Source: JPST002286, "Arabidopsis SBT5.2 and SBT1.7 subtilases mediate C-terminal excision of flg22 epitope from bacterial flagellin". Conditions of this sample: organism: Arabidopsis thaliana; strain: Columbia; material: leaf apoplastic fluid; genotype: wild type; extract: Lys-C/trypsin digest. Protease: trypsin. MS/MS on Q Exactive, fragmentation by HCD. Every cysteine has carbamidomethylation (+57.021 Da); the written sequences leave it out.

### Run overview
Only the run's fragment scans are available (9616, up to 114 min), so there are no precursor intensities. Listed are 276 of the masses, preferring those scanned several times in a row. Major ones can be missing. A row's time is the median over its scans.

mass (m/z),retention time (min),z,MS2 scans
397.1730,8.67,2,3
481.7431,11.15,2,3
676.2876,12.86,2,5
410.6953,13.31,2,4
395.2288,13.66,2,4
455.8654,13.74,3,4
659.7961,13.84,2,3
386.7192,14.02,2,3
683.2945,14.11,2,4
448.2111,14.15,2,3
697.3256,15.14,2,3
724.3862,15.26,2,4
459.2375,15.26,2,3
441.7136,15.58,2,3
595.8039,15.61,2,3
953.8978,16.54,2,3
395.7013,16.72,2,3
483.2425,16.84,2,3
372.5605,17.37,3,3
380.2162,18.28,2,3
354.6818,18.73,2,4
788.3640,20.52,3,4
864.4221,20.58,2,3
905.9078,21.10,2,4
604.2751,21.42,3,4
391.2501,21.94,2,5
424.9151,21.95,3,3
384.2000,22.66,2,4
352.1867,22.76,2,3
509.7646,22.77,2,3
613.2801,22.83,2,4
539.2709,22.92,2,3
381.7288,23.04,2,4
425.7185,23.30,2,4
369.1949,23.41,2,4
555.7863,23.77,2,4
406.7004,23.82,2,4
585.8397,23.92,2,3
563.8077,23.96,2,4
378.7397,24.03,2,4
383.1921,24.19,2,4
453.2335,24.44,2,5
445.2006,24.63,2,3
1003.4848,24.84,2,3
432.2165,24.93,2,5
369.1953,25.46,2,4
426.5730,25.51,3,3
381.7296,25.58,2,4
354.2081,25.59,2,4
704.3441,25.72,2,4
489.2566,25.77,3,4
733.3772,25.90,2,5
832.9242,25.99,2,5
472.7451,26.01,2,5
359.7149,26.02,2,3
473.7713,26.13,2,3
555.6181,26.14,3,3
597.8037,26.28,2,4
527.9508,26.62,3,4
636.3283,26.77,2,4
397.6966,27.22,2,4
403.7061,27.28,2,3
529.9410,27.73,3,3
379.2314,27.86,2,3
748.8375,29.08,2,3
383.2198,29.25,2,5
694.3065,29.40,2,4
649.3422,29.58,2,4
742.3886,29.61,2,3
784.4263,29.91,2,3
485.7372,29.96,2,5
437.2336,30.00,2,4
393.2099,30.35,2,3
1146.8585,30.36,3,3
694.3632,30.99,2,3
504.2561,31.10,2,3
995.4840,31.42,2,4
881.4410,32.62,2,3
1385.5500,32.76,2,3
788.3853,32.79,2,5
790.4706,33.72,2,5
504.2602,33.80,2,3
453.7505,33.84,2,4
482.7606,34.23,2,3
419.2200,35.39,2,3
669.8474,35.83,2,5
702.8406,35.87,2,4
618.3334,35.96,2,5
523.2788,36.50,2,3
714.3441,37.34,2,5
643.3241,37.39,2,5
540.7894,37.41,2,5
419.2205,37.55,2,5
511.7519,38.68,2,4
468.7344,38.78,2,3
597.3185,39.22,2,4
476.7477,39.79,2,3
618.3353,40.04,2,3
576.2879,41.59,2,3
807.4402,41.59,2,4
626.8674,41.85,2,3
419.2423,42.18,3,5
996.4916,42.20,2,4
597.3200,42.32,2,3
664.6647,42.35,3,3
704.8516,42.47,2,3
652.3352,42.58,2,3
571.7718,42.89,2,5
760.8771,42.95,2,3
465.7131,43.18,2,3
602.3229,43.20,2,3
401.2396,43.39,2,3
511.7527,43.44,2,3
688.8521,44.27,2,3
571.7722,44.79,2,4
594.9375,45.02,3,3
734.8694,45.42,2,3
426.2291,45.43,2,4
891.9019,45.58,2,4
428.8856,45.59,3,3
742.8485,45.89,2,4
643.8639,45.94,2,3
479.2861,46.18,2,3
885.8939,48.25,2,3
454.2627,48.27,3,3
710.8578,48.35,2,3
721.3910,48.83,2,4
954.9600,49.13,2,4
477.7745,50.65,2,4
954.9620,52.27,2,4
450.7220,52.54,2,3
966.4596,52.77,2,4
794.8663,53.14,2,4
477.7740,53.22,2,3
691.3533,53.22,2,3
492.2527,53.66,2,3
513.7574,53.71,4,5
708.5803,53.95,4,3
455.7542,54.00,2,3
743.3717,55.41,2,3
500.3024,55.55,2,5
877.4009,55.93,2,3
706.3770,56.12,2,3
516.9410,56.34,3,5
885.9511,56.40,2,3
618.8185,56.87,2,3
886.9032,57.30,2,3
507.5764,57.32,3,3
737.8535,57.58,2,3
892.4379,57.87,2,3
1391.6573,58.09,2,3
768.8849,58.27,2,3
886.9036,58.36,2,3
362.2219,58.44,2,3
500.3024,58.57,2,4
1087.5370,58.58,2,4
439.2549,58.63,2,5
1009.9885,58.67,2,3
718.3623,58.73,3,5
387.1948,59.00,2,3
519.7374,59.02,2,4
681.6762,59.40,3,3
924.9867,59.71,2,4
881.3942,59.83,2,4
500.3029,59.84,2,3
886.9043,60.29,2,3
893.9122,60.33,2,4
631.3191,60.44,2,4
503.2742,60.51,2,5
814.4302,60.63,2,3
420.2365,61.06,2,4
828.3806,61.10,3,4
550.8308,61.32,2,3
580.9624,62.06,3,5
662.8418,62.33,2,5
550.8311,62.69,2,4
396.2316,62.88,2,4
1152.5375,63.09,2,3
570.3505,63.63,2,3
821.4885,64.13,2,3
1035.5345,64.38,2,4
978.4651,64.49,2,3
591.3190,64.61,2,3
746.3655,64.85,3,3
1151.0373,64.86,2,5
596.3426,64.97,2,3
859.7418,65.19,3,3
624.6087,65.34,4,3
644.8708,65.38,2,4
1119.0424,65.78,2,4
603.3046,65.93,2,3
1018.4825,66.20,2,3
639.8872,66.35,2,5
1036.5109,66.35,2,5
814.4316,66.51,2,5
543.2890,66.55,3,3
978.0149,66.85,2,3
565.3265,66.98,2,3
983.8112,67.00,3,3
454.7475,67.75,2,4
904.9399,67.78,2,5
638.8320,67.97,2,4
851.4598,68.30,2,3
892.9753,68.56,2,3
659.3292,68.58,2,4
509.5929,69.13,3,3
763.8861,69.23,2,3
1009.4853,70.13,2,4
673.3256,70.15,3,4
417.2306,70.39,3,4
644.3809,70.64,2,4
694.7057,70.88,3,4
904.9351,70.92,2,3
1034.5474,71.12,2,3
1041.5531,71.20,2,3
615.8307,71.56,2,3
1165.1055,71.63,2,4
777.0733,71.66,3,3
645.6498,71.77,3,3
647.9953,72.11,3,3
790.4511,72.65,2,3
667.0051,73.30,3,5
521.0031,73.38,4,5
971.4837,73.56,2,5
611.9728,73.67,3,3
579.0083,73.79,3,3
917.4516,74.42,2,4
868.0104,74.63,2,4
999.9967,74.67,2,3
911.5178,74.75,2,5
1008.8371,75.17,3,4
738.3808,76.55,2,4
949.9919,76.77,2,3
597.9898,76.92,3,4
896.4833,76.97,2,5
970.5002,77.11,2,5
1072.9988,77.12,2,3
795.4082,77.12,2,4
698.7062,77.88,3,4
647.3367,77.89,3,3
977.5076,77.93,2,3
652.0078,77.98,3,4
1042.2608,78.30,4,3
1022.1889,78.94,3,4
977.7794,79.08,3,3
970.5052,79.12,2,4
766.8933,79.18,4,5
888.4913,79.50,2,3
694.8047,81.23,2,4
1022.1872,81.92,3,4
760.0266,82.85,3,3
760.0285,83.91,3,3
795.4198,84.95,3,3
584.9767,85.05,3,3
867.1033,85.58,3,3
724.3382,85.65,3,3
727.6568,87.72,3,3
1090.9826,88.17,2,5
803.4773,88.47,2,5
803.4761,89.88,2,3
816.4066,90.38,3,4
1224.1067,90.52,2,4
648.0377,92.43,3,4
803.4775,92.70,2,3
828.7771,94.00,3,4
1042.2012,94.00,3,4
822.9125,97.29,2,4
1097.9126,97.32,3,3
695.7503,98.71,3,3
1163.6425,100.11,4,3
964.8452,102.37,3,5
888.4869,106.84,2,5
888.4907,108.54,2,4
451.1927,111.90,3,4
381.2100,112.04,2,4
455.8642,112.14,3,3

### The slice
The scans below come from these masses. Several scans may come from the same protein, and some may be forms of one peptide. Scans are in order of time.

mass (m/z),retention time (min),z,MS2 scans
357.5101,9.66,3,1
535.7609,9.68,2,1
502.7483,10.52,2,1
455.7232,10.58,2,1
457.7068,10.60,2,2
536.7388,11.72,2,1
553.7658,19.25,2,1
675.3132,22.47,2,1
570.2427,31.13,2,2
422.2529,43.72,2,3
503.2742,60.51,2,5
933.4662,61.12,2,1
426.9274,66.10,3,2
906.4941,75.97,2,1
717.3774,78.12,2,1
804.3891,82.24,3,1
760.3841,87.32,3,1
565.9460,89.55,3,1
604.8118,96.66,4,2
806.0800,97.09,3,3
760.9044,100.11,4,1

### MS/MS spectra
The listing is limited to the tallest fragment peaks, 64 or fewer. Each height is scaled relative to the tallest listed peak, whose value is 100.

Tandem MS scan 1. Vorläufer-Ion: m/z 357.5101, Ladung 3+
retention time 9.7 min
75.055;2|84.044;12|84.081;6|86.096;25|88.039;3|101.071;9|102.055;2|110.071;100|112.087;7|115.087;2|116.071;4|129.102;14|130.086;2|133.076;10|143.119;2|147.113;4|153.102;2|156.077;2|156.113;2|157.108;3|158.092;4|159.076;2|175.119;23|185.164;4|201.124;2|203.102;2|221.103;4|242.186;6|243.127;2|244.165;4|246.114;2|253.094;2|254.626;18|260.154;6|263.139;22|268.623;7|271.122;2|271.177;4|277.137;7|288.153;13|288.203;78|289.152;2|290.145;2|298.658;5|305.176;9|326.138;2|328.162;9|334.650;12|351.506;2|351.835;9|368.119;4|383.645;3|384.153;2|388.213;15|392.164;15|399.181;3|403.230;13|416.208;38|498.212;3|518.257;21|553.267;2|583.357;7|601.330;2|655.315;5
Ranking: {"RMQHDDIR": "high, 99%"}
Source protein: Alpha-mannosidase At3g26720 (At3g26720, P94078, Arabidopsis thaliana)
Annotated peaks:
| m/z | ion |
|---|---|
| 110.071 | Imm-H |
| 288.203 | y2 |
| 416.208 | b3 |
| 86.096 | Imm-L/I |
| 175.119 | y1 |
| 518.257 | y4 |
| 388.213 | a3 |
| 392.164 | b6++ |
| 403.230 | y3 |
| 84.044 | Imm-Q-NH3 |
| 334.650 | b5++ |
| 351.835 | precursor-NH3+++ |
| 328.162 | y5++ |
| 101.071 | Imm-Q |
| 112.087 | Imm-R-NH3 |
| 277.137 | b4++ |
| 268.623 | b4-NH3++ |
| 260.154 | a2 |
| 655.315 | y5 |
| 158.092 | y1-NH3 |
| 271.177 | y2-NH3 |
| 368.119 | int(HDD) |
| 88.039 | Imm-D |
| 399.181 | b3-NH3 |
| 157.108 | y1-H2O |
| 253.094 | int(HD) |
| 553.267 | b4 |
| 326.138 | b5-NH3++ |
| 351.506 | precursor-H2O+++ |
| 271.122 | b2-NH3 |

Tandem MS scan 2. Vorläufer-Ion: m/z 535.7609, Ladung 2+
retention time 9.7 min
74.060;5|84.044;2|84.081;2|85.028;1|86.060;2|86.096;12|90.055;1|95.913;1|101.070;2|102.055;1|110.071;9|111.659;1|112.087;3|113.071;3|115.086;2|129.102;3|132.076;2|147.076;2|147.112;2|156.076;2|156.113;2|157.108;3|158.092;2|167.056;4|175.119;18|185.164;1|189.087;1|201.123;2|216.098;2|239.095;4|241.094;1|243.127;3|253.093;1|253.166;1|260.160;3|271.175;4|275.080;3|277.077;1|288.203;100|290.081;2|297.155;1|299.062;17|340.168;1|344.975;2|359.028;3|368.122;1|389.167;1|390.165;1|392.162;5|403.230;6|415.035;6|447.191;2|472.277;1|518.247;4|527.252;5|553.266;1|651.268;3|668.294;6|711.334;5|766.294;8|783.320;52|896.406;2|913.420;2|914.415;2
The same neutral mass as scan 1, in a different charge state and at about the same time. The peaks in common include scan 1's b4, b6++, y1, y2 and y3.
Ranking: {"RMQHDDIR": "high, 99%"}
Source protein: Alpha-mannosidase At3g26720 (At3g26720, P94078, Arabidopsis thaliana)
Annotated peaks:
| m/z | ion |
|---|---|
| 288.203 | y2 |
| 783.320 | b6 |
| 175.119 | y1 |
| 86.096 | Imm-L/I |
| 110.071 | Imm-H |
| 766.294 | b6-NH3 |
| 668.294 | b5 |
| 403.230 | y3 |
| 392.162 | b6++ |
| 527.252 | precursor-NH3++ |
| 271.175 | y2-NH3 |
| 112.087 | Imm-R-NH3 |
| 651.268 | b5-NH3 |
| 157.108 | y1-H2O |
| 914.415 | y7 |
| 896.406 | b7 |
| 84.044 | Imm-Q-NH3 |
| 158.092 | y1-NH3 |
| 101.070 | Imm-Q |
| 253.093 | int(HD) |
| 553.266 | b4 |
| 368.122 | int(HDD) |

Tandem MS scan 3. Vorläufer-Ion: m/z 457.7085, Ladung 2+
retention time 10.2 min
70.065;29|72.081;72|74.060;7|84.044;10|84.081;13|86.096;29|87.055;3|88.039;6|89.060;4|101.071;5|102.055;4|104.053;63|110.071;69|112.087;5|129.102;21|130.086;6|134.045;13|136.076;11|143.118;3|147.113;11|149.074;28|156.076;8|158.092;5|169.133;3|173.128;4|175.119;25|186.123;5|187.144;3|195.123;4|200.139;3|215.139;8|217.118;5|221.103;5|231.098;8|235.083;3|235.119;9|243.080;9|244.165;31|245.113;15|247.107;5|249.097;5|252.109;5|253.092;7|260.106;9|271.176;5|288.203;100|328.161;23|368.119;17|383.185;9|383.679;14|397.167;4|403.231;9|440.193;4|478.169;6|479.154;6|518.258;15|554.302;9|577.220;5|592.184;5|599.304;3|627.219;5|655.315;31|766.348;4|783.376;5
Against scan 2, this peptide measures about 156.10 Da lighter. Shared peaks include that scan's y1, y2 and y3. Moved by the same mass: scan 2's b4 to 397.167 (b3 here), b6 to 627.219 (b5 here).
Ranking: {"MQHDDIR": "high, 99%"}
Source protein: Alpha-mannosidase At3g26720 (At3g26720, P94078, Arabidopsis thaliana)
Annotated peaks:
| m/z | ion |
|---|---|
| 288.203 | y2 |
| 110.071 | Imm-H |
| 104.053 | Imm-M |
| 655.315 | y5 |
| 86.096 | Imm-L/I |
| 175.119 | y1 |
| 328.161 | y5++ |
| 368.119 | int(HDD) |
| 518.258 | y4 |
| 383.679 | y6-NH3++ |
| 84.044 | Imm-Q-NH3 |
| 403.231 | y3 |
| 383.185 | y6-H2O++ |
| 260.106 | b2 |
| 243.080 | b2-NH3 |
| 253.092 | int(HD) |
| 88.039 | Imm-D |
| 101.071 | Imm-Q |
| 271.176 | y2-NH3 |
| 112.087 | Imm-R-NH3 |
| 158.092 | y1-NH3 |
| 627.219 | b5 |
| 783.376 | y6 |
| 397.167 | b3 |
| 766.348 | y6-NH3 |

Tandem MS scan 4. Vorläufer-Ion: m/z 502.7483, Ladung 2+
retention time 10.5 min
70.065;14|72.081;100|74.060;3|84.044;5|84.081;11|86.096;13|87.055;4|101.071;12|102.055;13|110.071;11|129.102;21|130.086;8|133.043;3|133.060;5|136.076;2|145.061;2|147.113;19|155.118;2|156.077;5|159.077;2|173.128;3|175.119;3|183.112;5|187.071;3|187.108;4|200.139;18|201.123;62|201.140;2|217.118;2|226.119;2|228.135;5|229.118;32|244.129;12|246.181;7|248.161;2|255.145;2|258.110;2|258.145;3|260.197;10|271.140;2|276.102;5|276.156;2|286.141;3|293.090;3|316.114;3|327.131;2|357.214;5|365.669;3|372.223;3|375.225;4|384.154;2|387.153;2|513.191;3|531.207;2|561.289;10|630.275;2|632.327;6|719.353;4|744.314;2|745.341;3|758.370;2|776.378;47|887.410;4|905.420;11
Ranking: {"VEGSAGEEVK": "high, 99%"}
Source protein: Alpha-mannosidase At3g26720 (At3g26720, P94078, Arabidopsis thaliana)
Annotated peaks:
| m/z | ion |
|---|---|
| 72.081 | Imm-V |
| 201.123 | a2 |
| 776.378 | y8 |
| 229.118 | b2 |
| 129.102 | y1-H2O |
| 147.113 | y1 |
| 102.055 | Imm-E |
| 84.081 | Imm-K-NH3 |
| 905.420 | y9 |
| 561.289 | y5 |
| 130.086 | y1-NH3 |
| 246.181 | y2 |
| 632.327 | y6 |
| 84.044 | Imm-E-H2O |
| 357.214 | y3-H2O |
| 887.410 | y9-H2O |
| 375.225 | y3 |
| 719.353 | y7 |
| 258.145 | a3 |
| 286.141 | b3 |
| 316.114 | int(GEE) |
| 187.071 | int(EG) |
| 258.110 | int(AGE) |
| 758.370 | y8-H2O |
| 159.077 | int(SA) |
| 387.153 | int(AGEE) |
| 145.061 | int(GS) |
| 630.275 | b7 |

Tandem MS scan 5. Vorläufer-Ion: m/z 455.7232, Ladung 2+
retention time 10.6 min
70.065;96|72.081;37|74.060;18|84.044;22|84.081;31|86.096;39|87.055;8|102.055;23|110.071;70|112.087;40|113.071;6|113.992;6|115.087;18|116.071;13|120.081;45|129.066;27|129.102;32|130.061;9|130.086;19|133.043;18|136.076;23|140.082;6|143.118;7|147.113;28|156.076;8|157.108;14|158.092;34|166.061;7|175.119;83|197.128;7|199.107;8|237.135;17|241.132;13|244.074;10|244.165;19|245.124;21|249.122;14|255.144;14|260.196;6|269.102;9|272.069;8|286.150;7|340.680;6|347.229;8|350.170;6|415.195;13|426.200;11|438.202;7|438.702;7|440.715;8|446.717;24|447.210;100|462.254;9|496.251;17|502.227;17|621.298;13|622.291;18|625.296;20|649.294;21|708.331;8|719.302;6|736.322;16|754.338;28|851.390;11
Ranking: {"REESFSR": "high, 99%"}
Source protein: 29 kDa ribonucleoprotein, chloroplastic (CP29A, Q43349, Arabidopsis thaliana)
Annotated peaks:
| m/z | ion |
|---|---|
| 447.210 | precursor-NH3++ |
| 175.119 | y1 |
| 120.081 | Imm-F |
| 112.087 | Imm-R-NH3 |
| 158.092 | y1-NH3 |
| 754.338 | y6 |
| 446.717 | precursor-H2O++ |
| 102.055 | Imm-E |
| 84.044 | Imm-E-H2O |
| 245.124 | y2-NH3 |
| 649.294 | b5 |
| 625.296 | y5 |
| 496.251 | y4 |
| 502.227 | b4 |
| 736.322 | b6 |
| 157.108 | y1-H2O |
| 415.195 | b3 |
| 621.298 | a5 |
| 708.331 | a6 |
| 286.150 | b2 |
| 719.302 | b6-NH3 |

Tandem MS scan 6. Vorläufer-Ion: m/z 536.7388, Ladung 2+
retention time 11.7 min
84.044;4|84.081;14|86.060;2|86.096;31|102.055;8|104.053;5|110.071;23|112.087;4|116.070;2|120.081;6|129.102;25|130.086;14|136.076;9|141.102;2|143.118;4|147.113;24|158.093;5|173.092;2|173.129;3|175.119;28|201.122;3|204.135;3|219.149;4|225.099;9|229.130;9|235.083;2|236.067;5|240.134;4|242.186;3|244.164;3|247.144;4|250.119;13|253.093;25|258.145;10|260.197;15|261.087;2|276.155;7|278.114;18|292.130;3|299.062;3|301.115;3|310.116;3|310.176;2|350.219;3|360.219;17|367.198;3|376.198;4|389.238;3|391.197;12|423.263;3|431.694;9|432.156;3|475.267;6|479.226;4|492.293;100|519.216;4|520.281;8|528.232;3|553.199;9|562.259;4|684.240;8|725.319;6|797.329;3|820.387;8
Ranking: {"DHGNEMIEK": "high, 99%"}
Source protein: Peptidyl-prolyl cis-trans isomerase CYP38, chloroplastic (CYP38, Q9SSA5, Arabidopsis thaliana)
Annotated peaks:
| m/z | ion |
|---|---|
| 86.096 | Imm-L/I |
| 253.093 | b2 |
| 129.102 | y1-H2O |
| 147.113 | y1 |
| 110.071 | Imm-H |
| 130.086 | y1-NH3 |
| 84.081 | Imm-K-NH3 |
| 258.145 | y2-H2O |
| 225.099 | a2 |
| 553.199 | b5 |
| 820.387 | y7 |
| 684.240 | b6 |
| 520.281 | y4 |
| 102.055 | Imm-E |
| 276.155 | y2 |
| 104.053 | Imm-M |
| 479.226 | y8++ |
| 84.044 | Imm-E-H2O |
| 301.115 | int(GNE) |
| 528.232 | precursor-NH3++ |
| 310.116 | b3 |
| 389.238 | y3 |
| 797.329 | b7 |
| 432.156 | int(GNEM) |
| 235.083 | b2-H2O |

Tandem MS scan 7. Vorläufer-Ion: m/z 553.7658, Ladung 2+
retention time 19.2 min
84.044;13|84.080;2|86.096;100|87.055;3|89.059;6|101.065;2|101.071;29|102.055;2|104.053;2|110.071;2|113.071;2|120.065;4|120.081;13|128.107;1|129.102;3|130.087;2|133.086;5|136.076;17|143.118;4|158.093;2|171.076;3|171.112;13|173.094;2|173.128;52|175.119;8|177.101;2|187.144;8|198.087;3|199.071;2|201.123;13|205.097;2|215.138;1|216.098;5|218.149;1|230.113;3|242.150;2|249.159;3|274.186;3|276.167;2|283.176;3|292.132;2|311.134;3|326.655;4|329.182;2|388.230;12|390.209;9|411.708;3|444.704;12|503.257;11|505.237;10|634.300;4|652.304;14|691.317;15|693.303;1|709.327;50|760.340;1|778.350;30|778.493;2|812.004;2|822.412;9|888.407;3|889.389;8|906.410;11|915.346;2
Ranking: {"SLQSGMDNVR": "high, 99%"}
Source protein: Ferredoxin--nitrite reductase, chloroplastic (NIR1, Q39161, Arabidopsis thaliana)
Annotated peaks:
| m/z | ion |
|---|---|
| 86.096 | Imm-L/I |
| 173.128 | a2 |
| 778.350 | y7 |
| 101.071 | Imm-Q |
| 691.317 | y6 |
| 84.044 | Imm-Q-NH3 |
| 201.123 | b2 |
| 388.230 | y3 |
| 444.704 | y8-H2O++ |
| 906.410 | y8 |
| 503.257 | y4 |
| 889.389 | y8-NH3 |
| 175.119 | y1 |
| 216.098 | int(QS) |
| 634.300 | y5 |
| 87.055 | Imm-N |
| 274.186 | y2 |
| 198.087 | int(QS-H2O) |
| 888.407 | y8-H2O |
| 329.182 | b3 |
| 104.053 | Imm-M |
| 158.093 | y1-NH3 |
| 242.150 | int(LQ) |
| 760.340 | y7-H2O |

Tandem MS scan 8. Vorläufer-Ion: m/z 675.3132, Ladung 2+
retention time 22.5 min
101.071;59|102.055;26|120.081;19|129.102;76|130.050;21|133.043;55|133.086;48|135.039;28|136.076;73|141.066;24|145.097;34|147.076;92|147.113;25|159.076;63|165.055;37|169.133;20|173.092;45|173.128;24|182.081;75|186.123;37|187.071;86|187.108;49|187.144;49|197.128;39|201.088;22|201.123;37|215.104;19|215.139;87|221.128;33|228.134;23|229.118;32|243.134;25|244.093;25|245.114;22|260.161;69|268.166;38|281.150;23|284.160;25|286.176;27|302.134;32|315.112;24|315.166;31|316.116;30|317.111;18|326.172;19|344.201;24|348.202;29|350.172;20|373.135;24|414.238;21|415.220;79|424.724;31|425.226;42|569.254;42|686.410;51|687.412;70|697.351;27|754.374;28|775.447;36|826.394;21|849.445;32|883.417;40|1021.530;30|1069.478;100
Ranking: {"GEEGKPVEGADVY": "high, 99%"}
Source protein: Ferredoxin--nitrite reductase, chloroplastic (NIR1, Q39161, Arabidopsis thaliana)
Annotated peaks:
| m/z | ion |
|---|---|
| 1069.478 | b11 |
| 187.071 | b2 |
| 182.081 | y1 |
| 136.076 | Imm-Y |
| 159.076 | a2 |
| 569.254 | int(PVEGAD) |
| 883.417 | b9 |
| 315.166 | int(EGK) |
| 316.116 | b3 |
| 697.351 | b7 |
| 102.055 | Imm-E |
| 244.093 | int(GAD) |
| 373.135 | b4 |
| 281.150 | y2 |
| 826.394 | b8 |
| 326.172 | int(PVE) |

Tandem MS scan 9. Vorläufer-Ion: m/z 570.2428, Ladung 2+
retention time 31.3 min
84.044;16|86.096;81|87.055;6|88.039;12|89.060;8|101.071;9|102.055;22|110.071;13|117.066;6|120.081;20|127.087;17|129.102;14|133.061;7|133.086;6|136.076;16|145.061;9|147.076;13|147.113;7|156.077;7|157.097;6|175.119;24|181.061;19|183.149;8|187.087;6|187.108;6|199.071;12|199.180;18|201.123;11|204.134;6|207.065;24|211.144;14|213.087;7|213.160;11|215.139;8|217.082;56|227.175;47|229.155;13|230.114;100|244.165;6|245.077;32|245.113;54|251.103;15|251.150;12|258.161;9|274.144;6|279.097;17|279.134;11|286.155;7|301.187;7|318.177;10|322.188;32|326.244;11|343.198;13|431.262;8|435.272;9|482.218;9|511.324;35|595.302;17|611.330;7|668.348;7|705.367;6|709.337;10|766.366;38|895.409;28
Ranking: {"DEEGNCIFR": "high, 99%"}
Source protein: Porphobilinogen deaminase, chloroplastic (HEMC, Q43316, Arabidopsis thaliana)
Annotated peaks:
| m/z | ion |
|---|---|
| 86.096 | Imm-L/I |
| 217.082 | a2 |
| 766.366 | y6 |
| 322.188 | y2 |
| 245.077 | b2 |
| 895.409 | y7 |
| 175.119 | y1 |
| 102.055 | Imm-E |
| 120.081 | Imm-F |
| 595.302 | y4 |
| 84.044 | Imm-E-H2O |
| 88.039 | a1 |
| 435.272 | y3 |
| 87.055 | Imm-N |

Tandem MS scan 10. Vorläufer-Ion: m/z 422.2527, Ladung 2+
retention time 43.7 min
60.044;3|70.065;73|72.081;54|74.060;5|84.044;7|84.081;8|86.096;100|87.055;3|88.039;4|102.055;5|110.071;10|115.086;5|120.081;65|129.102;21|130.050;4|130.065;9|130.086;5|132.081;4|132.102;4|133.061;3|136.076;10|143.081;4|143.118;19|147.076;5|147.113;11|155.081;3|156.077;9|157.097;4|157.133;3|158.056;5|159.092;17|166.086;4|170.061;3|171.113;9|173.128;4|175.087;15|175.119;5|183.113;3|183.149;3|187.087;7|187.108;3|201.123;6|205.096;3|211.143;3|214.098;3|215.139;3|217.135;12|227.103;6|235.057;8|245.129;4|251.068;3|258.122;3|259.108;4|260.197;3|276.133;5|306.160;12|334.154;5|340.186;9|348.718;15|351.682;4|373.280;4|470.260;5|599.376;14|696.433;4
Ranking: unassigned

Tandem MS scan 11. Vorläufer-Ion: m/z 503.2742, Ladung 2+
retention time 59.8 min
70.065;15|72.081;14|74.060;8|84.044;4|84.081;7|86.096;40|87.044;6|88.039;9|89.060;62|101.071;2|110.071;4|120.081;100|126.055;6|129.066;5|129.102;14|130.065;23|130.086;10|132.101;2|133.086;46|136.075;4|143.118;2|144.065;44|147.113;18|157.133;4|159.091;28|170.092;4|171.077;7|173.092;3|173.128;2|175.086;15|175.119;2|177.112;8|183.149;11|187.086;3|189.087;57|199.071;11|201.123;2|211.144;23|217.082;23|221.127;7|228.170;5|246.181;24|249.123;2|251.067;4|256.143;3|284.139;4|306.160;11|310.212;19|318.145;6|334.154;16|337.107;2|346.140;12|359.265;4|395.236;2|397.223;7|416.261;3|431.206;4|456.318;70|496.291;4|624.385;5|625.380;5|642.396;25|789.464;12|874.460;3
Ranking: {"DTFWPIVK": "high, 99%"}
Source protein: Thioredoxin F1, chloroplastic (At3g02730, Q9XFH8, Arabidopsis thaliana) (or a close relative)
Annotated peaks:
| m/z | ion |
|---|---|
| 120.081 | Imm-F |
| 456.318 | y4 |
| 189.087 | a2 |
| 86.096 | Imm-L/I |
| 159.091 | Imm-W |
| 642.396 | y5 |
| 246.181 | y2 |
| 211.144 | int(PI) |
| 217.082 | b2 |
| 310.212 | int(PIV) |
| 147.113 | y1 |
| 334.154 | int(FW) |
| 70.065 | Imm-P |
| 129.102 | y1-H2O |
| 72.081 | Imm-V |
| 789.464 | y6 |
| 346.140 | b3-H2O |
| 183.149 | int(PI-CO) |
| 306.160 | int(FW-CO) |
| 199.071 | b2-H2O |
| 130.086 | y1-NH3 |
| 88.039 | a1 |
| 74.060 | Imm-T |
| 221.127 | int(TF-CO) |
| 397.223 | int(WPI) |
| 84.081 | Imm-K-NH3 |
| 228.170 | y2-H2O |
| 359.265 | y3 |
| 496.291 | int(WPIV) |
| 284.139 | int(WP) |
| 431.206 | int(FWP) |
| 256.143 | int(WP-CO) |
| 249.123 | int(TF) |
| 395.236 | y6++ |

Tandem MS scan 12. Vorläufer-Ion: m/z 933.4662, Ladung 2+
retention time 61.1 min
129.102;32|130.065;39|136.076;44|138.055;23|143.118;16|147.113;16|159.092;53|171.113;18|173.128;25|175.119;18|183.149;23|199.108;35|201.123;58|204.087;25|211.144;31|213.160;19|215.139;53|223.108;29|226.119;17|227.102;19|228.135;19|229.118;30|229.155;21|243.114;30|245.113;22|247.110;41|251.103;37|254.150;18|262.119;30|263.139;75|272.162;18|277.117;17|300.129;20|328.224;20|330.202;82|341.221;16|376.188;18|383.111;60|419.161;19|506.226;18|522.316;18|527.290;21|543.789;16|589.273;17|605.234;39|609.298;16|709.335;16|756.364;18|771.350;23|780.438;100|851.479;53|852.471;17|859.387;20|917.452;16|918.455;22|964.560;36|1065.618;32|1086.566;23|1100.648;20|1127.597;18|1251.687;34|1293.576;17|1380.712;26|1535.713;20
Ranking: {"NGQWEWTLAPGVAPSPR": "high, 99%"}
Source protein: Serine/threonine-protein phosphatase BSL1 (BSL1, Q8L7U5, Arabidopsis thaliana)
Annotated peaks:
| m/z | ion |
|---|---|
| 780.438 | y8 |
| 851.479 | y9 |
| 159.092 | Imm-W |
| 964.560 | y10 |
| 1251.687 | y12 |
| 1065.618 | y11 |
| 1380.712 | y13 |
| 527.290 | y5 |
| 300.129 | b3 |
| 228.135 | int(GVA) |
| 254.150 | int(PGV) |
| 175.119 | y1 |
| 226.119 | int(APG) |

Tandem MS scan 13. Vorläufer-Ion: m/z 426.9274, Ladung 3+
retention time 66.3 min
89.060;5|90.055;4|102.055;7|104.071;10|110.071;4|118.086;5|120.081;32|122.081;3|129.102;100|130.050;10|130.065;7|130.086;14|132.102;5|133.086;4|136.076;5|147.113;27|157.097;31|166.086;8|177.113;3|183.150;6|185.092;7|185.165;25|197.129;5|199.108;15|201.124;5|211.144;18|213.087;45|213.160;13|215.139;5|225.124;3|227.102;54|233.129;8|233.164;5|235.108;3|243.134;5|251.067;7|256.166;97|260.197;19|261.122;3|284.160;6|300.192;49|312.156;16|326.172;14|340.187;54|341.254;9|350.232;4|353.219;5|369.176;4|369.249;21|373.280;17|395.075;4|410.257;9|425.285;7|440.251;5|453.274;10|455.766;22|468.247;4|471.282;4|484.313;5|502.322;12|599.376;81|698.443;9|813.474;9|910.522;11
Ranking: {"GVVLPDVPEILK": "high, 99%"}
Source protein: Ferredoxin--nitrite reductase, chloroplastic (NIR1, Q39161, Arabidopsis thaliana)
Annotated peaks:
| m/z | ion |
|---|---|
| 129.102 | a2 |
| 256.166 | b3 |
| 599.376 | y5 |
| 227.102 | int(PE) |
| 340.187 | int(PEI) |
| 300.192 | y5++ |
| 213.087 | int(PD) |
| 157.097 | b2 |
| 147.113 | y1 |
| 185.165 | int(VL-CO) |
| 455.766 | y8++ |
| 369.249 | b4 |
| 260.197 | y2 |
| 211.144 | int(LP) |
| 373.280 | y3 |
| 312.156 | int(PDV) |
| 199.108 | int(PE-CO) |
| 326.172 | int(LPD) |
| 130.086 | y1-NH3 |
| 213.160 | int(VL) |
| 502.322 | y4 |
| 910.522 | y8 |
| 453.274 | int(PEIL) |
| 341.254 | a4 |
| 813.474 | y7 |
| 698.443 | y6 |
| 102.055 | Imm-E |
| 185.092 | int(PD-CO) |
| 183.150 | int(LP-CO) |
| 484.313 | y4-H2O |
| 215.139 | int(EI-CO) |
| 243.134 | int(EI) |
| 197.129 | int(VP) |
| 225.124 | int(EI-H2O) |

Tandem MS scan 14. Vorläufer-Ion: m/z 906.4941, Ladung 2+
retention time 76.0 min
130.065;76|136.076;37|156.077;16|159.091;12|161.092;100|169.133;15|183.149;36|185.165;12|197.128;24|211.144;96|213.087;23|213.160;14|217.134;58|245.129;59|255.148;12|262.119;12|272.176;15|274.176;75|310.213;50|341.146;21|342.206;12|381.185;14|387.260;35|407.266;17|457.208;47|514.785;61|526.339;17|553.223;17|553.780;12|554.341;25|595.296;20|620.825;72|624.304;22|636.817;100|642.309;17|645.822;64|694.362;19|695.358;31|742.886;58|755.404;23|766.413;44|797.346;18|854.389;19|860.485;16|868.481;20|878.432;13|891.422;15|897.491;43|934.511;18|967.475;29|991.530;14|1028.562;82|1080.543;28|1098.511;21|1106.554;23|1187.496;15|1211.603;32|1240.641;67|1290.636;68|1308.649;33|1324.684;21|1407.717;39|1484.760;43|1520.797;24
Ranking: unassigned

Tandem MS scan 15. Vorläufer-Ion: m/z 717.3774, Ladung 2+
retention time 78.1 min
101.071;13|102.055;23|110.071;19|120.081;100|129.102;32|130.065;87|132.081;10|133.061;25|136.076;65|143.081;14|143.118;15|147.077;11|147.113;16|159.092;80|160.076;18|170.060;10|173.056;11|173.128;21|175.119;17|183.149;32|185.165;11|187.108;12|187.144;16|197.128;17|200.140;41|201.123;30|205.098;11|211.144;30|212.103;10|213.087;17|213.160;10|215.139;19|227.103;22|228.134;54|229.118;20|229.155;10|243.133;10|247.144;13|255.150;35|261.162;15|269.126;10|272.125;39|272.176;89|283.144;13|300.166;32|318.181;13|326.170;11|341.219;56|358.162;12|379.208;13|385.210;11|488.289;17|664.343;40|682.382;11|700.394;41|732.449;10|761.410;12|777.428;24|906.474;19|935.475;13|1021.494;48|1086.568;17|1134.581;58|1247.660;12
Ranking: {"WLIDELGVEGFR": "high, 99%"}
Source protein: Ferredoxin--nitrite reductase, chloroplastic (NIR1, Q39161, Arabidopsis thaliana)
Annotated peaks:
| m/z | ion |
|---|---|
| 120.081 | Imm-F |
| 272.176 | a2 |
| 159.092 | Imm-W |
| 1134.581 | y10 |
| 1021.494 | y9 |
| 664.343 | y6 |
| 300.166 | b2 |
| 777.428 | y7 |
| 102.055 | Imm-E |
| 906.474 | y8 |
| 175.119 | y1 |
| 379.208 | y3 |
| 1247.660 | y11 |
| 358.162 | int(IDE) |

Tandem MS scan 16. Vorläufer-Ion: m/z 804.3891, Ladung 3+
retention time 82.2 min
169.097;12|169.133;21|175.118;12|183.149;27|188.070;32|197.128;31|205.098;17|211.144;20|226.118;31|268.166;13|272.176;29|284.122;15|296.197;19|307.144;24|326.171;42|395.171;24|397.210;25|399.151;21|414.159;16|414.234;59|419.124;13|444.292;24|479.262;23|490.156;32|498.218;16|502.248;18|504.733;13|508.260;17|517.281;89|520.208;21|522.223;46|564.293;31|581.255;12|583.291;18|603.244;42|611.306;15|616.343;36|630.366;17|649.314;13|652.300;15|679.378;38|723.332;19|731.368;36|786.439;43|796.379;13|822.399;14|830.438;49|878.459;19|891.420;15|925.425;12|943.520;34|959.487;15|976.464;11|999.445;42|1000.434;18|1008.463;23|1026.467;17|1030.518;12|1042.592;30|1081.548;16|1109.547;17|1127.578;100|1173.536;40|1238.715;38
Ranking: {"CEEAIPLDAWVPADDVLPLCK": "high, 99%"}
Source protein: Ferredoxin--nitrite reductase, chloroplastic (NIR1, Q39161, Arabidopsis thaliana)
Annotated peaks:
| m/z | ion |
|---|---|
| 1127.578 | y10 |
| 517.281 | y4 |
| 326.171 | int(PLD) |
| 999.445 | b9 |
| 603.244 | b5 |
| 490.156 | b4 |
| 564.293 | y10++ |
| 397.210 | int(PLDA) |
| 307.144 | y2 |
| 399.151 | int(PADD) |
| 583.291 | int(PLDAW) |
| 630.366 | y5 |
| 498.218 | int(PADDV) |
| 611.306 | int(PADDVL) |
| 959.487 | y8 |
| 284.122 | int(PAD) |
| 419.124 | b3 |
| 268.166 | int(VPA) |
| 1030.518 | y9 |
Probably co-isolated: RM[+15.9949]PTFFETFPVVLVDGDGIVR/3 at m/z 804.42, with y1 175.118, y4 444.292, b4 502.248, y6 616.343, b5 649.314, y7 731.368, b6 796.379, y8 830.438, b7 925.425, y9 943.520, b8 1026.467, y10 1042.592, b9 1173.536, y12 1238.715

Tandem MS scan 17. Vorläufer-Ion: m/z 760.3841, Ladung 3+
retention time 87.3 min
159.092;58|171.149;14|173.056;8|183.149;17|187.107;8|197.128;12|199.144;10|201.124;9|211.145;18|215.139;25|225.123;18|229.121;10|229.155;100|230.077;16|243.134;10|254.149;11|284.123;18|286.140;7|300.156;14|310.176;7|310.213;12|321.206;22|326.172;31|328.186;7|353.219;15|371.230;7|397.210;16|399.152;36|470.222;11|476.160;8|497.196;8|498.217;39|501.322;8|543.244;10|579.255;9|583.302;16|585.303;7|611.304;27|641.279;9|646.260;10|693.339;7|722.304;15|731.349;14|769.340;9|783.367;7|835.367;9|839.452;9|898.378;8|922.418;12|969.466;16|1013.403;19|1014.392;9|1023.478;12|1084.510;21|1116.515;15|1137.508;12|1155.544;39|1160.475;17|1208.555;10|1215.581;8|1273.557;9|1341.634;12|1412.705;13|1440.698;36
Ranking: {"RCEEAIPLDAWVPADDVLPL": "fairly high, 90%"}
Source protein: Ferredoxin--nitrite reductase, chloroplastic (NIR1, Q39161, Arabidopsis thaliana)
Annotated peaks:
| m/z | ion |
|---|---|
| 229.155 | y2 |
| 159.092 | Imm-W |
| 498.217 | int(PADDV) |
| 1155.544 | b10 |
| 1440.698 | b12 |
| 399.152 | int(PADD) |
| 326.172 | int(PLD) |
| 611.304 | int(PADDVL) |
| 1084.510 | b9 |
| 211.145 | y2-H2O |
| 284.123 | int(PAD) |
| 397.210 | int(PLDA) |
| 300.156 | int(LDA) |
| 1412.705 | a12 |
| 310.213 | int(VLP) |
| 1341.634 | b11 |
| 646.260 | b5 |
| 839.452 | y8 |
| 328.186 | int(DVL) |

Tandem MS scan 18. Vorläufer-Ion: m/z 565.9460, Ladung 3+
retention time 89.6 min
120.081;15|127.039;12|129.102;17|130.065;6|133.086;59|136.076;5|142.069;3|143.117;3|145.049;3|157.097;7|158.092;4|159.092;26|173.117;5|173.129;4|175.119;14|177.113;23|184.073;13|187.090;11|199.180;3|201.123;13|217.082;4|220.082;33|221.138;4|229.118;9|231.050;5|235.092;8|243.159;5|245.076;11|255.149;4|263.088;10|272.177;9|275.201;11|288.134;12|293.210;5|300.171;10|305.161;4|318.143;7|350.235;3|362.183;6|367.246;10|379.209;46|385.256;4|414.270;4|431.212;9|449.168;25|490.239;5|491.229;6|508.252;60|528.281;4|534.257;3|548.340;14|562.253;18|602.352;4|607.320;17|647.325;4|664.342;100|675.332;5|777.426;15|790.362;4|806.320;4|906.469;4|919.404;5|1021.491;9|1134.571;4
Compared with scan 15, this peptide measures about 262.08 Da heavier. The peaks in common include scan 15's y1, y3, y6, y7, y8, y9 and y10. Moved by the same mass: that scan's b2 to 562.253 (b4 here).
Ranking: {"MMWLIDELGVEGFR": "high, 99%"}
Source protein: Ferredoxin--nitrite reductase, chloroplastic (NIR1, Q39161, Arabidopsis thaliana)
Annotated peaks:
| m/z | ion |
|---|---|
| 664.342 | y6 |
| 508.252 | y4 |
| 379.209 | y3 |
| 159.092 | Imm-W |
| 449.168 | b3 |
| 562.253 | b4 |
| 607.320 | y5 |
| 129.102 | int(GV-CO) |
| 120.081 | Imm-F |
| 777.426 | y7 |
| 175.119 | y1 |
| 201.123 | int(ID-CO) |
| 245.076 | b2-H2O |
| 263.088 | b2 |
| 300.171 | int(WL) |
| 1021.491 | y9 |
| 229.118 | int(ID) |
| 272.177 | int(WL-CO) |
| 431.212 | int(MWL) |
| 235.092 | a2 |
| 157.097 | int(GV) |
| 362.183 | y3-NH3 |
| 491.229 | y4-NH3 |
| 490.239 | y4-H2O |
| 675.332 | b5 |
| 919.404 | b7 |
| 528.281 | int(WLID) |
| 790.362 | b6 |
| 906.469 | y8 |
| 1134.571 | y10 |
| 305.161 | y2-NH3 |
| 158.092 | y1-NH3 |
| 534.257 | a4 |

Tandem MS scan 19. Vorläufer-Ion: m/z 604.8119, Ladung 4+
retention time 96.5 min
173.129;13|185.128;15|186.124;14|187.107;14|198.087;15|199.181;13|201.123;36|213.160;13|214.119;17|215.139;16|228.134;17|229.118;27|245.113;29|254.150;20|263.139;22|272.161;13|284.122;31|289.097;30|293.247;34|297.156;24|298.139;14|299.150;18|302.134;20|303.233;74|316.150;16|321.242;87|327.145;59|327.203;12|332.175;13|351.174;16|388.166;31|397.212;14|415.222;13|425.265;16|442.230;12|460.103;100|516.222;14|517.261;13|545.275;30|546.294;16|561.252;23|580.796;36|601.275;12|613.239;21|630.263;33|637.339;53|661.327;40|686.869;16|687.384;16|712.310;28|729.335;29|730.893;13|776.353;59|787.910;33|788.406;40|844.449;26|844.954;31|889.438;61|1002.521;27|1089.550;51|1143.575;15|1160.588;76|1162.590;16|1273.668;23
Ranking: {"GACVQNVLDSVIASLLDDENRK": "high, 99%"}
Source protein: Alpha-mannosidase At3g26720 (At3g26720, P94078, Arabidopsis thaliana)
Annotated peaks:
| m/z | ion |
|---|---|
| 1160.588 | y10 |
| 889.438 | y7 |
| 776.353 | y6 |
| 637.339 | y11++ |
| 1089.550 | y9 |
| 661.327 | y5 |
| 788.406 | y14++ isotope |
| 201.123 | int(SL) |
| 580.796 | y10++ |
| 787.910 | y14++ |
| 630.263 | b6 |
| 388.166 | b4 |
| 844.954 | y15++ isotope |
| 284.122 | int(DSV-H2O) |
| 289.097 | b3 |
| 545.275 | y9++ |
| 729.335 | b7 |
| 712.310 | b7-NH3 |
| 1002.521 | y8 |
| 229.118 | int(LD) |
| 844.449 | y15++ |
| 297.156 | y7+++ |
| 1273.668 | y11 |
| 613.239 | b6-NH3 |
| 254.150 | int(IAS-H2O) |
| 302.134 | int(DSV) |
| 228.134 | int(VQ) |
| 214.119 | int(NV) |
| 316.150 | int(LDS) |
| 686.869 | y12++ |
| 546.294 | y4 |
| 1143.575 | y10-NH3 |
| 185.128 | int(IA) |
| 187.107 | int(SV) |
| 186.124 | int(NV-CO) |
| 298.139 | int(LDS-H2O) |
| 516.222 | b5 |
| 213.160 | int(VL) |
| 272.161 | int(IAS) |
| 173.129 | int(SL-CO) |
| 442.230 | int(NVLD) |
| 327.203 | int(NVL) |

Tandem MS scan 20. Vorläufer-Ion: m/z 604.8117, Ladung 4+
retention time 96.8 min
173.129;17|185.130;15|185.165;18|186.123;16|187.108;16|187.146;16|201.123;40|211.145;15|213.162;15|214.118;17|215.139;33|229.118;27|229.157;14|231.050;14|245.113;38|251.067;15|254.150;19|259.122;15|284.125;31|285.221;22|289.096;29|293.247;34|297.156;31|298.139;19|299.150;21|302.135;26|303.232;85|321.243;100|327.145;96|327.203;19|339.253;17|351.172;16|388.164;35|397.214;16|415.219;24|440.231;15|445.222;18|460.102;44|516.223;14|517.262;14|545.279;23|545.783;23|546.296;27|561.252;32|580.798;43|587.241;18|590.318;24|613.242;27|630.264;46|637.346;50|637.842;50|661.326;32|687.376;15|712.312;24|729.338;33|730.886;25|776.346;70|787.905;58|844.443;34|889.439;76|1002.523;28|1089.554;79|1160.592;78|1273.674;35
Same precursor as scan 19 and at about the same time. Recurring here: that scan's y9, y9++, y10, y10++, y11, y11++, y14++ and y15++.
Ranking: {"GACVQNVLDSVIASLLDDENRK": "high, 99%"}
Source protein: Alpha-mannosidase At3g26720 (At3g26720, P94078, Arabidopsis thaliana)
Annotated peaks:
| m/z | ion |
|---|---|
| 1089.554 | y9 |
| 1160.592 | y10 |
| 889.439 | y7 |
| 776.346 | y6 |
| 787.905 | y14++ |
| 637.346 | y11++ |
| 630.264 | b6 |
| 580.798 | y10++ |
| 201.123 | int(SL) |
| 1273.674 | y11 |
| 388.164 | b4 |
| 844.443 | y15++ |
| 729.338 | b7 |
| 661.326 | y5 |
| 284.125 | int(DSV-H2O) |
| 297.156 | y7+++ |
| 289.096 | b3 |
| 1002.523 | y8 |
| 229.118 | int(LD) |
| 546.296 | y4 |
| 613.242 | b6-NH3 |
| 302.135 | int(DSV) |
| 712.312 | b7-NH3 |
| 415.219 | int(VLDS) |
| 545.783 | y9++ isotope |
| 545.279 | y9++ |
| 327.203 | int(NVL) |
| 445.222 | y7++ |
| 185.165 | int(VL-CO) |
| 173.129 | int(SL-CO) |
| 214.118 | int(NV) |
| 187.108 | int(SV) |
| 186.123 | int(NV-CO) |
| 213.162 | int(VL) |
| 185.130 | int(IA) |
| 516.223 | b5 |

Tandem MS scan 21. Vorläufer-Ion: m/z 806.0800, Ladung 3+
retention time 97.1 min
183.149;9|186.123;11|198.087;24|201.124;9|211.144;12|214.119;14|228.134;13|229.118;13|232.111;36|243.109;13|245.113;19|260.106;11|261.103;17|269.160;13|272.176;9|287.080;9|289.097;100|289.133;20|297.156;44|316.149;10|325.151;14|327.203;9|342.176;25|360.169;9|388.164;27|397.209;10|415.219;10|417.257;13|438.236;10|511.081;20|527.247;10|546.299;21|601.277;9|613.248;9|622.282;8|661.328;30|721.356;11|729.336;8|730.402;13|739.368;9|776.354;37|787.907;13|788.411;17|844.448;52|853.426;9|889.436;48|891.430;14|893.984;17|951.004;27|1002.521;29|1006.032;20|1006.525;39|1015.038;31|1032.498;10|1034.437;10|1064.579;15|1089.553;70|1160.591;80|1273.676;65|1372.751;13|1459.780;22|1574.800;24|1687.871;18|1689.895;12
The same neutral mass as scan 19, at another charge. Recurring here: scan 19's y6, y7, y8, y9, y10, y11, y14++ and y15++.
Ranking: {"GACVQNVLDSVIASLLDDENRK": "high, 99%"}
Source protein: Alpha-mannosidase At3g26720 (At3g26720, P94078, Arabidopsis thaliana)
Annotated peaks:
| m/z | ion |
|---|---|
| 289.097 | b3 |
| 1160.591 | y10 |
| 1089.553 | y9 |
| 1273.676 | y11 |
| 844.448 | y15++ |
| 889.436 | y7 |
| 1006.525 | y18-NH3++ |
| 776.354 | y6 |
| 232.111 | int(CV-CO) |
| 1015.038 | y18++ |
| 661.328 | y5 |
| 1002.521 | y8 |
| 388.164 | b4 |
| 951.004 | y17++ |
| 342.176 | int(VQN) |
| 1574.800 | y14 |
| 1459.780 | y13 |
| 546.299 | y4 |
| 1006.032 | y18-H2O++ |
| 1687.871 | y15 |
| 261.103 | a3 |
| 893.984 | y16++ |
| 788.411 | y14++ isotope |
| 1064.579 | y19++ |
| 214.119 | int(NV) |
| 730.402 | y13++ |
| 229.118 | int(LD) |
| 1372.751 | y12 |
| 243.109 | int(QN) |
| 228.134 | int(VQ) |
| 787.907 | y14++ |
| 417.257 | y3 |
| 260.106 | int(CV) |
| 186.123 | int(NV-CO) |
| 415.219 | int(VLDS) |
| 316.149 | int(LDS) |
| 613.248 | b6-NH3 |
| 201.124 | int(SL) |
| 360.169 | a4 |
| 327.203 | int(NVL) |
| 729.336 | b7 |

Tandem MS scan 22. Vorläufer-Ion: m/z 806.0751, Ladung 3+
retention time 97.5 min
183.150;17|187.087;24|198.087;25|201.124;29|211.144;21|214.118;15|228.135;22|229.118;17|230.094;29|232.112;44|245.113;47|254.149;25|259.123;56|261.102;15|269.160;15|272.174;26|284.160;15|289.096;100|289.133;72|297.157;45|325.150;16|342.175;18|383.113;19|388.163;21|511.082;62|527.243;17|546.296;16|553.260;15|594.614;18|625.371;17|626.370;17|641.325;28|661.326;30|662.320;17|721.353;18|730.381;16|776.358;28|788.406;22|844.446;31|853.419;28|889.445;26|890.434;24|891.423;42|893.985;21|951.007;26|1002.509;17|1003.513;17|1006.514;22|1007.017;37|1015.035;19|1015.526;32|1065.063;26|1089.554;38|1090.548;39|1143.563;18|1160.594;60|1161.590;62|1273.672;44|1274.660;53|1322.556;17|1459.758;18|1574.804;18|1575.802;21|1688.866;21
The same neutral mass as scan 20, in a different charge state. The peaks in common include that scan's y5, y6, y7, y8, y9, y10, y11 and y15++.
Ranking: {"GACVQNVLDSVIASLLDDENRK": "high, 99%"}
Source protein: Alpha-mannosidase At3g26720 (At3g26720, P94078, Arabidopsis thaliana)
Annotated peaks:
| m/z | ion |
|---|---|
| 289.096 | b3 |
| 1161.590 | y10 isotope |
| 1160.594 | y10 |
| 1273.672 | y11 |
| 1090.548 | y9 isotope |
| 1089.554 | y9 |
| 1007.017 | y18-NH3++ isotope |
| 844.446 | y15++ |
| 661.326 | y5 |
| 776.358 | y6 |
| 889.445 | y7 |
| 951.007 | y17++ |
| 1006.514 | y18-NH3++ |
| 893.985 | y16++ |
| 388.163 | b4 |
| 1575.802 | y14 isotope |
| 1015.035 | y18++ |
| 342.175 | int(VQN) |
| 1574.804 | y14 |
| 1143.563 | b11 |
| 1459.758 | y13 |
| 1003.513 | y8 isotope |
| 1002.509 | y8 |
| 730.381 | y13++ |
| 546.296 | y4 |
| 261.102 | a3 |

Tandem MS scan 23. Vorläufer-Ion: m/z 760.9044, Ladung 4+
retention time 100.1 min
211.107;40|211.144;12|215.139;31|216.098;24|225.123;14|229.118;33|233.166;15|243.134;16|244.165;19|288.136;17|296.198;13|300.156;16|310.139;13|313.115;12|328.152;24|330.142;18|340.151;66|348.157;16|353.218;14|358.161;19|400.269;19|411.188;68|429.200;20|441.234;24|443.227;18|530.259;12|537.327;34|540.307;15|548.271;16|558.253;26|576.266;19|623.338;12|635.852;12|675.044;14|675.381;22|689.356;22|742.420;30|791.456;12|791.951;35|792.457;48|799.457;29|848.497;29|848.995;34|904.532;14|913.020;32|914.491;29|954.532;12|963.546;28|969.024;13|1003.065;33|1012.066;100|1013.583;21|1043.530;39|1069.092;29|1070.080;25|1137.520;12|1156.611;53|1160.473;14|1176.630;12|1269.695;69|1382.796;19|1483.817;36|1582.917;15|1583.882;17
Ranking: {"EVEAFLSQNPTEIVTIIIEDYVHRPK": "high, 99%"}
Source protein: PI-PLC X domain-containing protein At5g67130 (At5g67130, Q93XX5, Arabidopsis thaliana)
Annotated peaks:
| m/z | ion |
|---|---|
| 1012.066 | y17++ |
| 1269.695 | y10 |
| 411.188 | b4-H2O |
| 340.151 | b3-H2O |
| 1156.611 | y9 |
| 792.457 | y13++ isotope |
| 211.107 | b2-H2O |
| 1043.530 | y8 |
| 1483.817 | y12 |
| 791.951 | y13++ |
| 848.995 | y14++ isotope |
| 537.327 | y4 |
| 1003.065 | y17-H2O++ |
| 229.118 | b2 |
| 913.020 | y15++ |
| 215.139 | int(TI) |
| 742.420 | y12++ |
| 914.491 | y7 |
| 848.497 | y14++ |
| 799.457 | y6 |
| 1069.092 | y18++ |
| 963.546 | y16++ |
| 558.253 | b5-H2O |
| 216.098 | int(SQ) |
| 441.234 | int(PTEI) |
| 328.152 | int(PTE) |
| 675.381 | y17+++ isotope |
| 689.356 | b6 |
| 429.200 | b4 |
| 358.161 | b3 |
| 1382.796 | y11 |
| 244.165 | y2 |
| 576.266 | b5 |
| 400.269 | y3 |
| 443.227 | int(LSQN) |
| 330.142 | int(SQN) |
| 243.134 | int(EI) |
| 300.156 | int(VEA) |
| 548.271 | a5 |
| 348.157 | int(EAF) |
| 1582.917 | y13 |
| 540.307 | int(PTEIV) |
| 225.123 | int(EI-H2O) |
| 675.044 | y17+++ |
| 310.139 | int(PTE-H2O) |
| 1176.630 | y20++ |
| 954.532 | y16-H2O++ |

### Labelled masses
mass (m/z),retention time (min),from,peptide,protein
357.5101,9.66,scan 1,RMQHDDIR,At3g26720
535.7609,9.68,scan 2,RMQHDDIR,At3g26720
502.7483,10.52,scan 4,VEGSAGEEVK,At3g26720
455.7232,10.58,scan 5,REESFSR,CP29A
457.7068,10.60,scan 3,MQHDDIR,At3g26720
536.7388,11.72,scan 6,DHGNEMIEK,CYP38
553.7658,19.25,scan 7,SLQSGMDNVR,NIR1
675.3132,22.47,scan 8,GEEGKPVEGADVY,NIR1
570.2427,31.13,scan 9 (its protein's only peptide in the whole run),DEEGNCIFR,HEMC (rests on one peptide)
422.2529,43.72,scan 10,unassigned,-
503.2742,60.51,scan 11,DTFWPIVK,At3g02730 (or a close relative)
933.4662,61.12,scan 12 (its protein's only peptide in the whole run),NGQWEWTLAPGVAPSPR,BSL1 (rests on one peptide)
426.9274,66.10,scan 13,GVVLPDVPEILK,NIR1
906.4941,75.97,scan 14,unassigned,-
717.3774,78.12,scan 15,WLIDELGVEGFR,NIR1
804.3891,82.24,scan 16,CEEAIPLDAWVPADDVLPLCK,NIR1
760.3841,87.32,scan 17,RCEEAIPLDAWVPADDVLPL,NIR1
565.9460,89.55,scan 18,MMWLIDELGVEGFR,NIR1
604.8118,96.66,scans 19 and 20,GACVQNVLDSVIASLLDDENRK,At3g26720
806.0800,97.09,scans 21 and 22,GACVQNVLDSVIASLLDDENRK,At3g26720
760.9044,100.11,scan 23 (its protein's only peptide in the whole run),EVEAFLSQNPTEIVTIIIEDYVHRPK,At5g67130 (rests on one peptide)

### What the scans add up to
- Scans 1, 2, 3, 4, 19, 20, 21 and 22: 4 peptides of Alpha-mannosidase At3g26720 (At3g26720, P94078, Arabidopsis thaliana). These scans cover residues 69-90, 806-813 and 968-977 of its 1019 residues.
- Scans 7, 8, 13, 15, 16, 17 and 18: 7 peptides of Ferredoxin--nitrite reductase, chloroplastic (NIR1, Q39161, Arabidopsis thaliana). These scans cover residues 173-184, 193-202, 292-313, 333-346 and 526-538 of its 586 residues.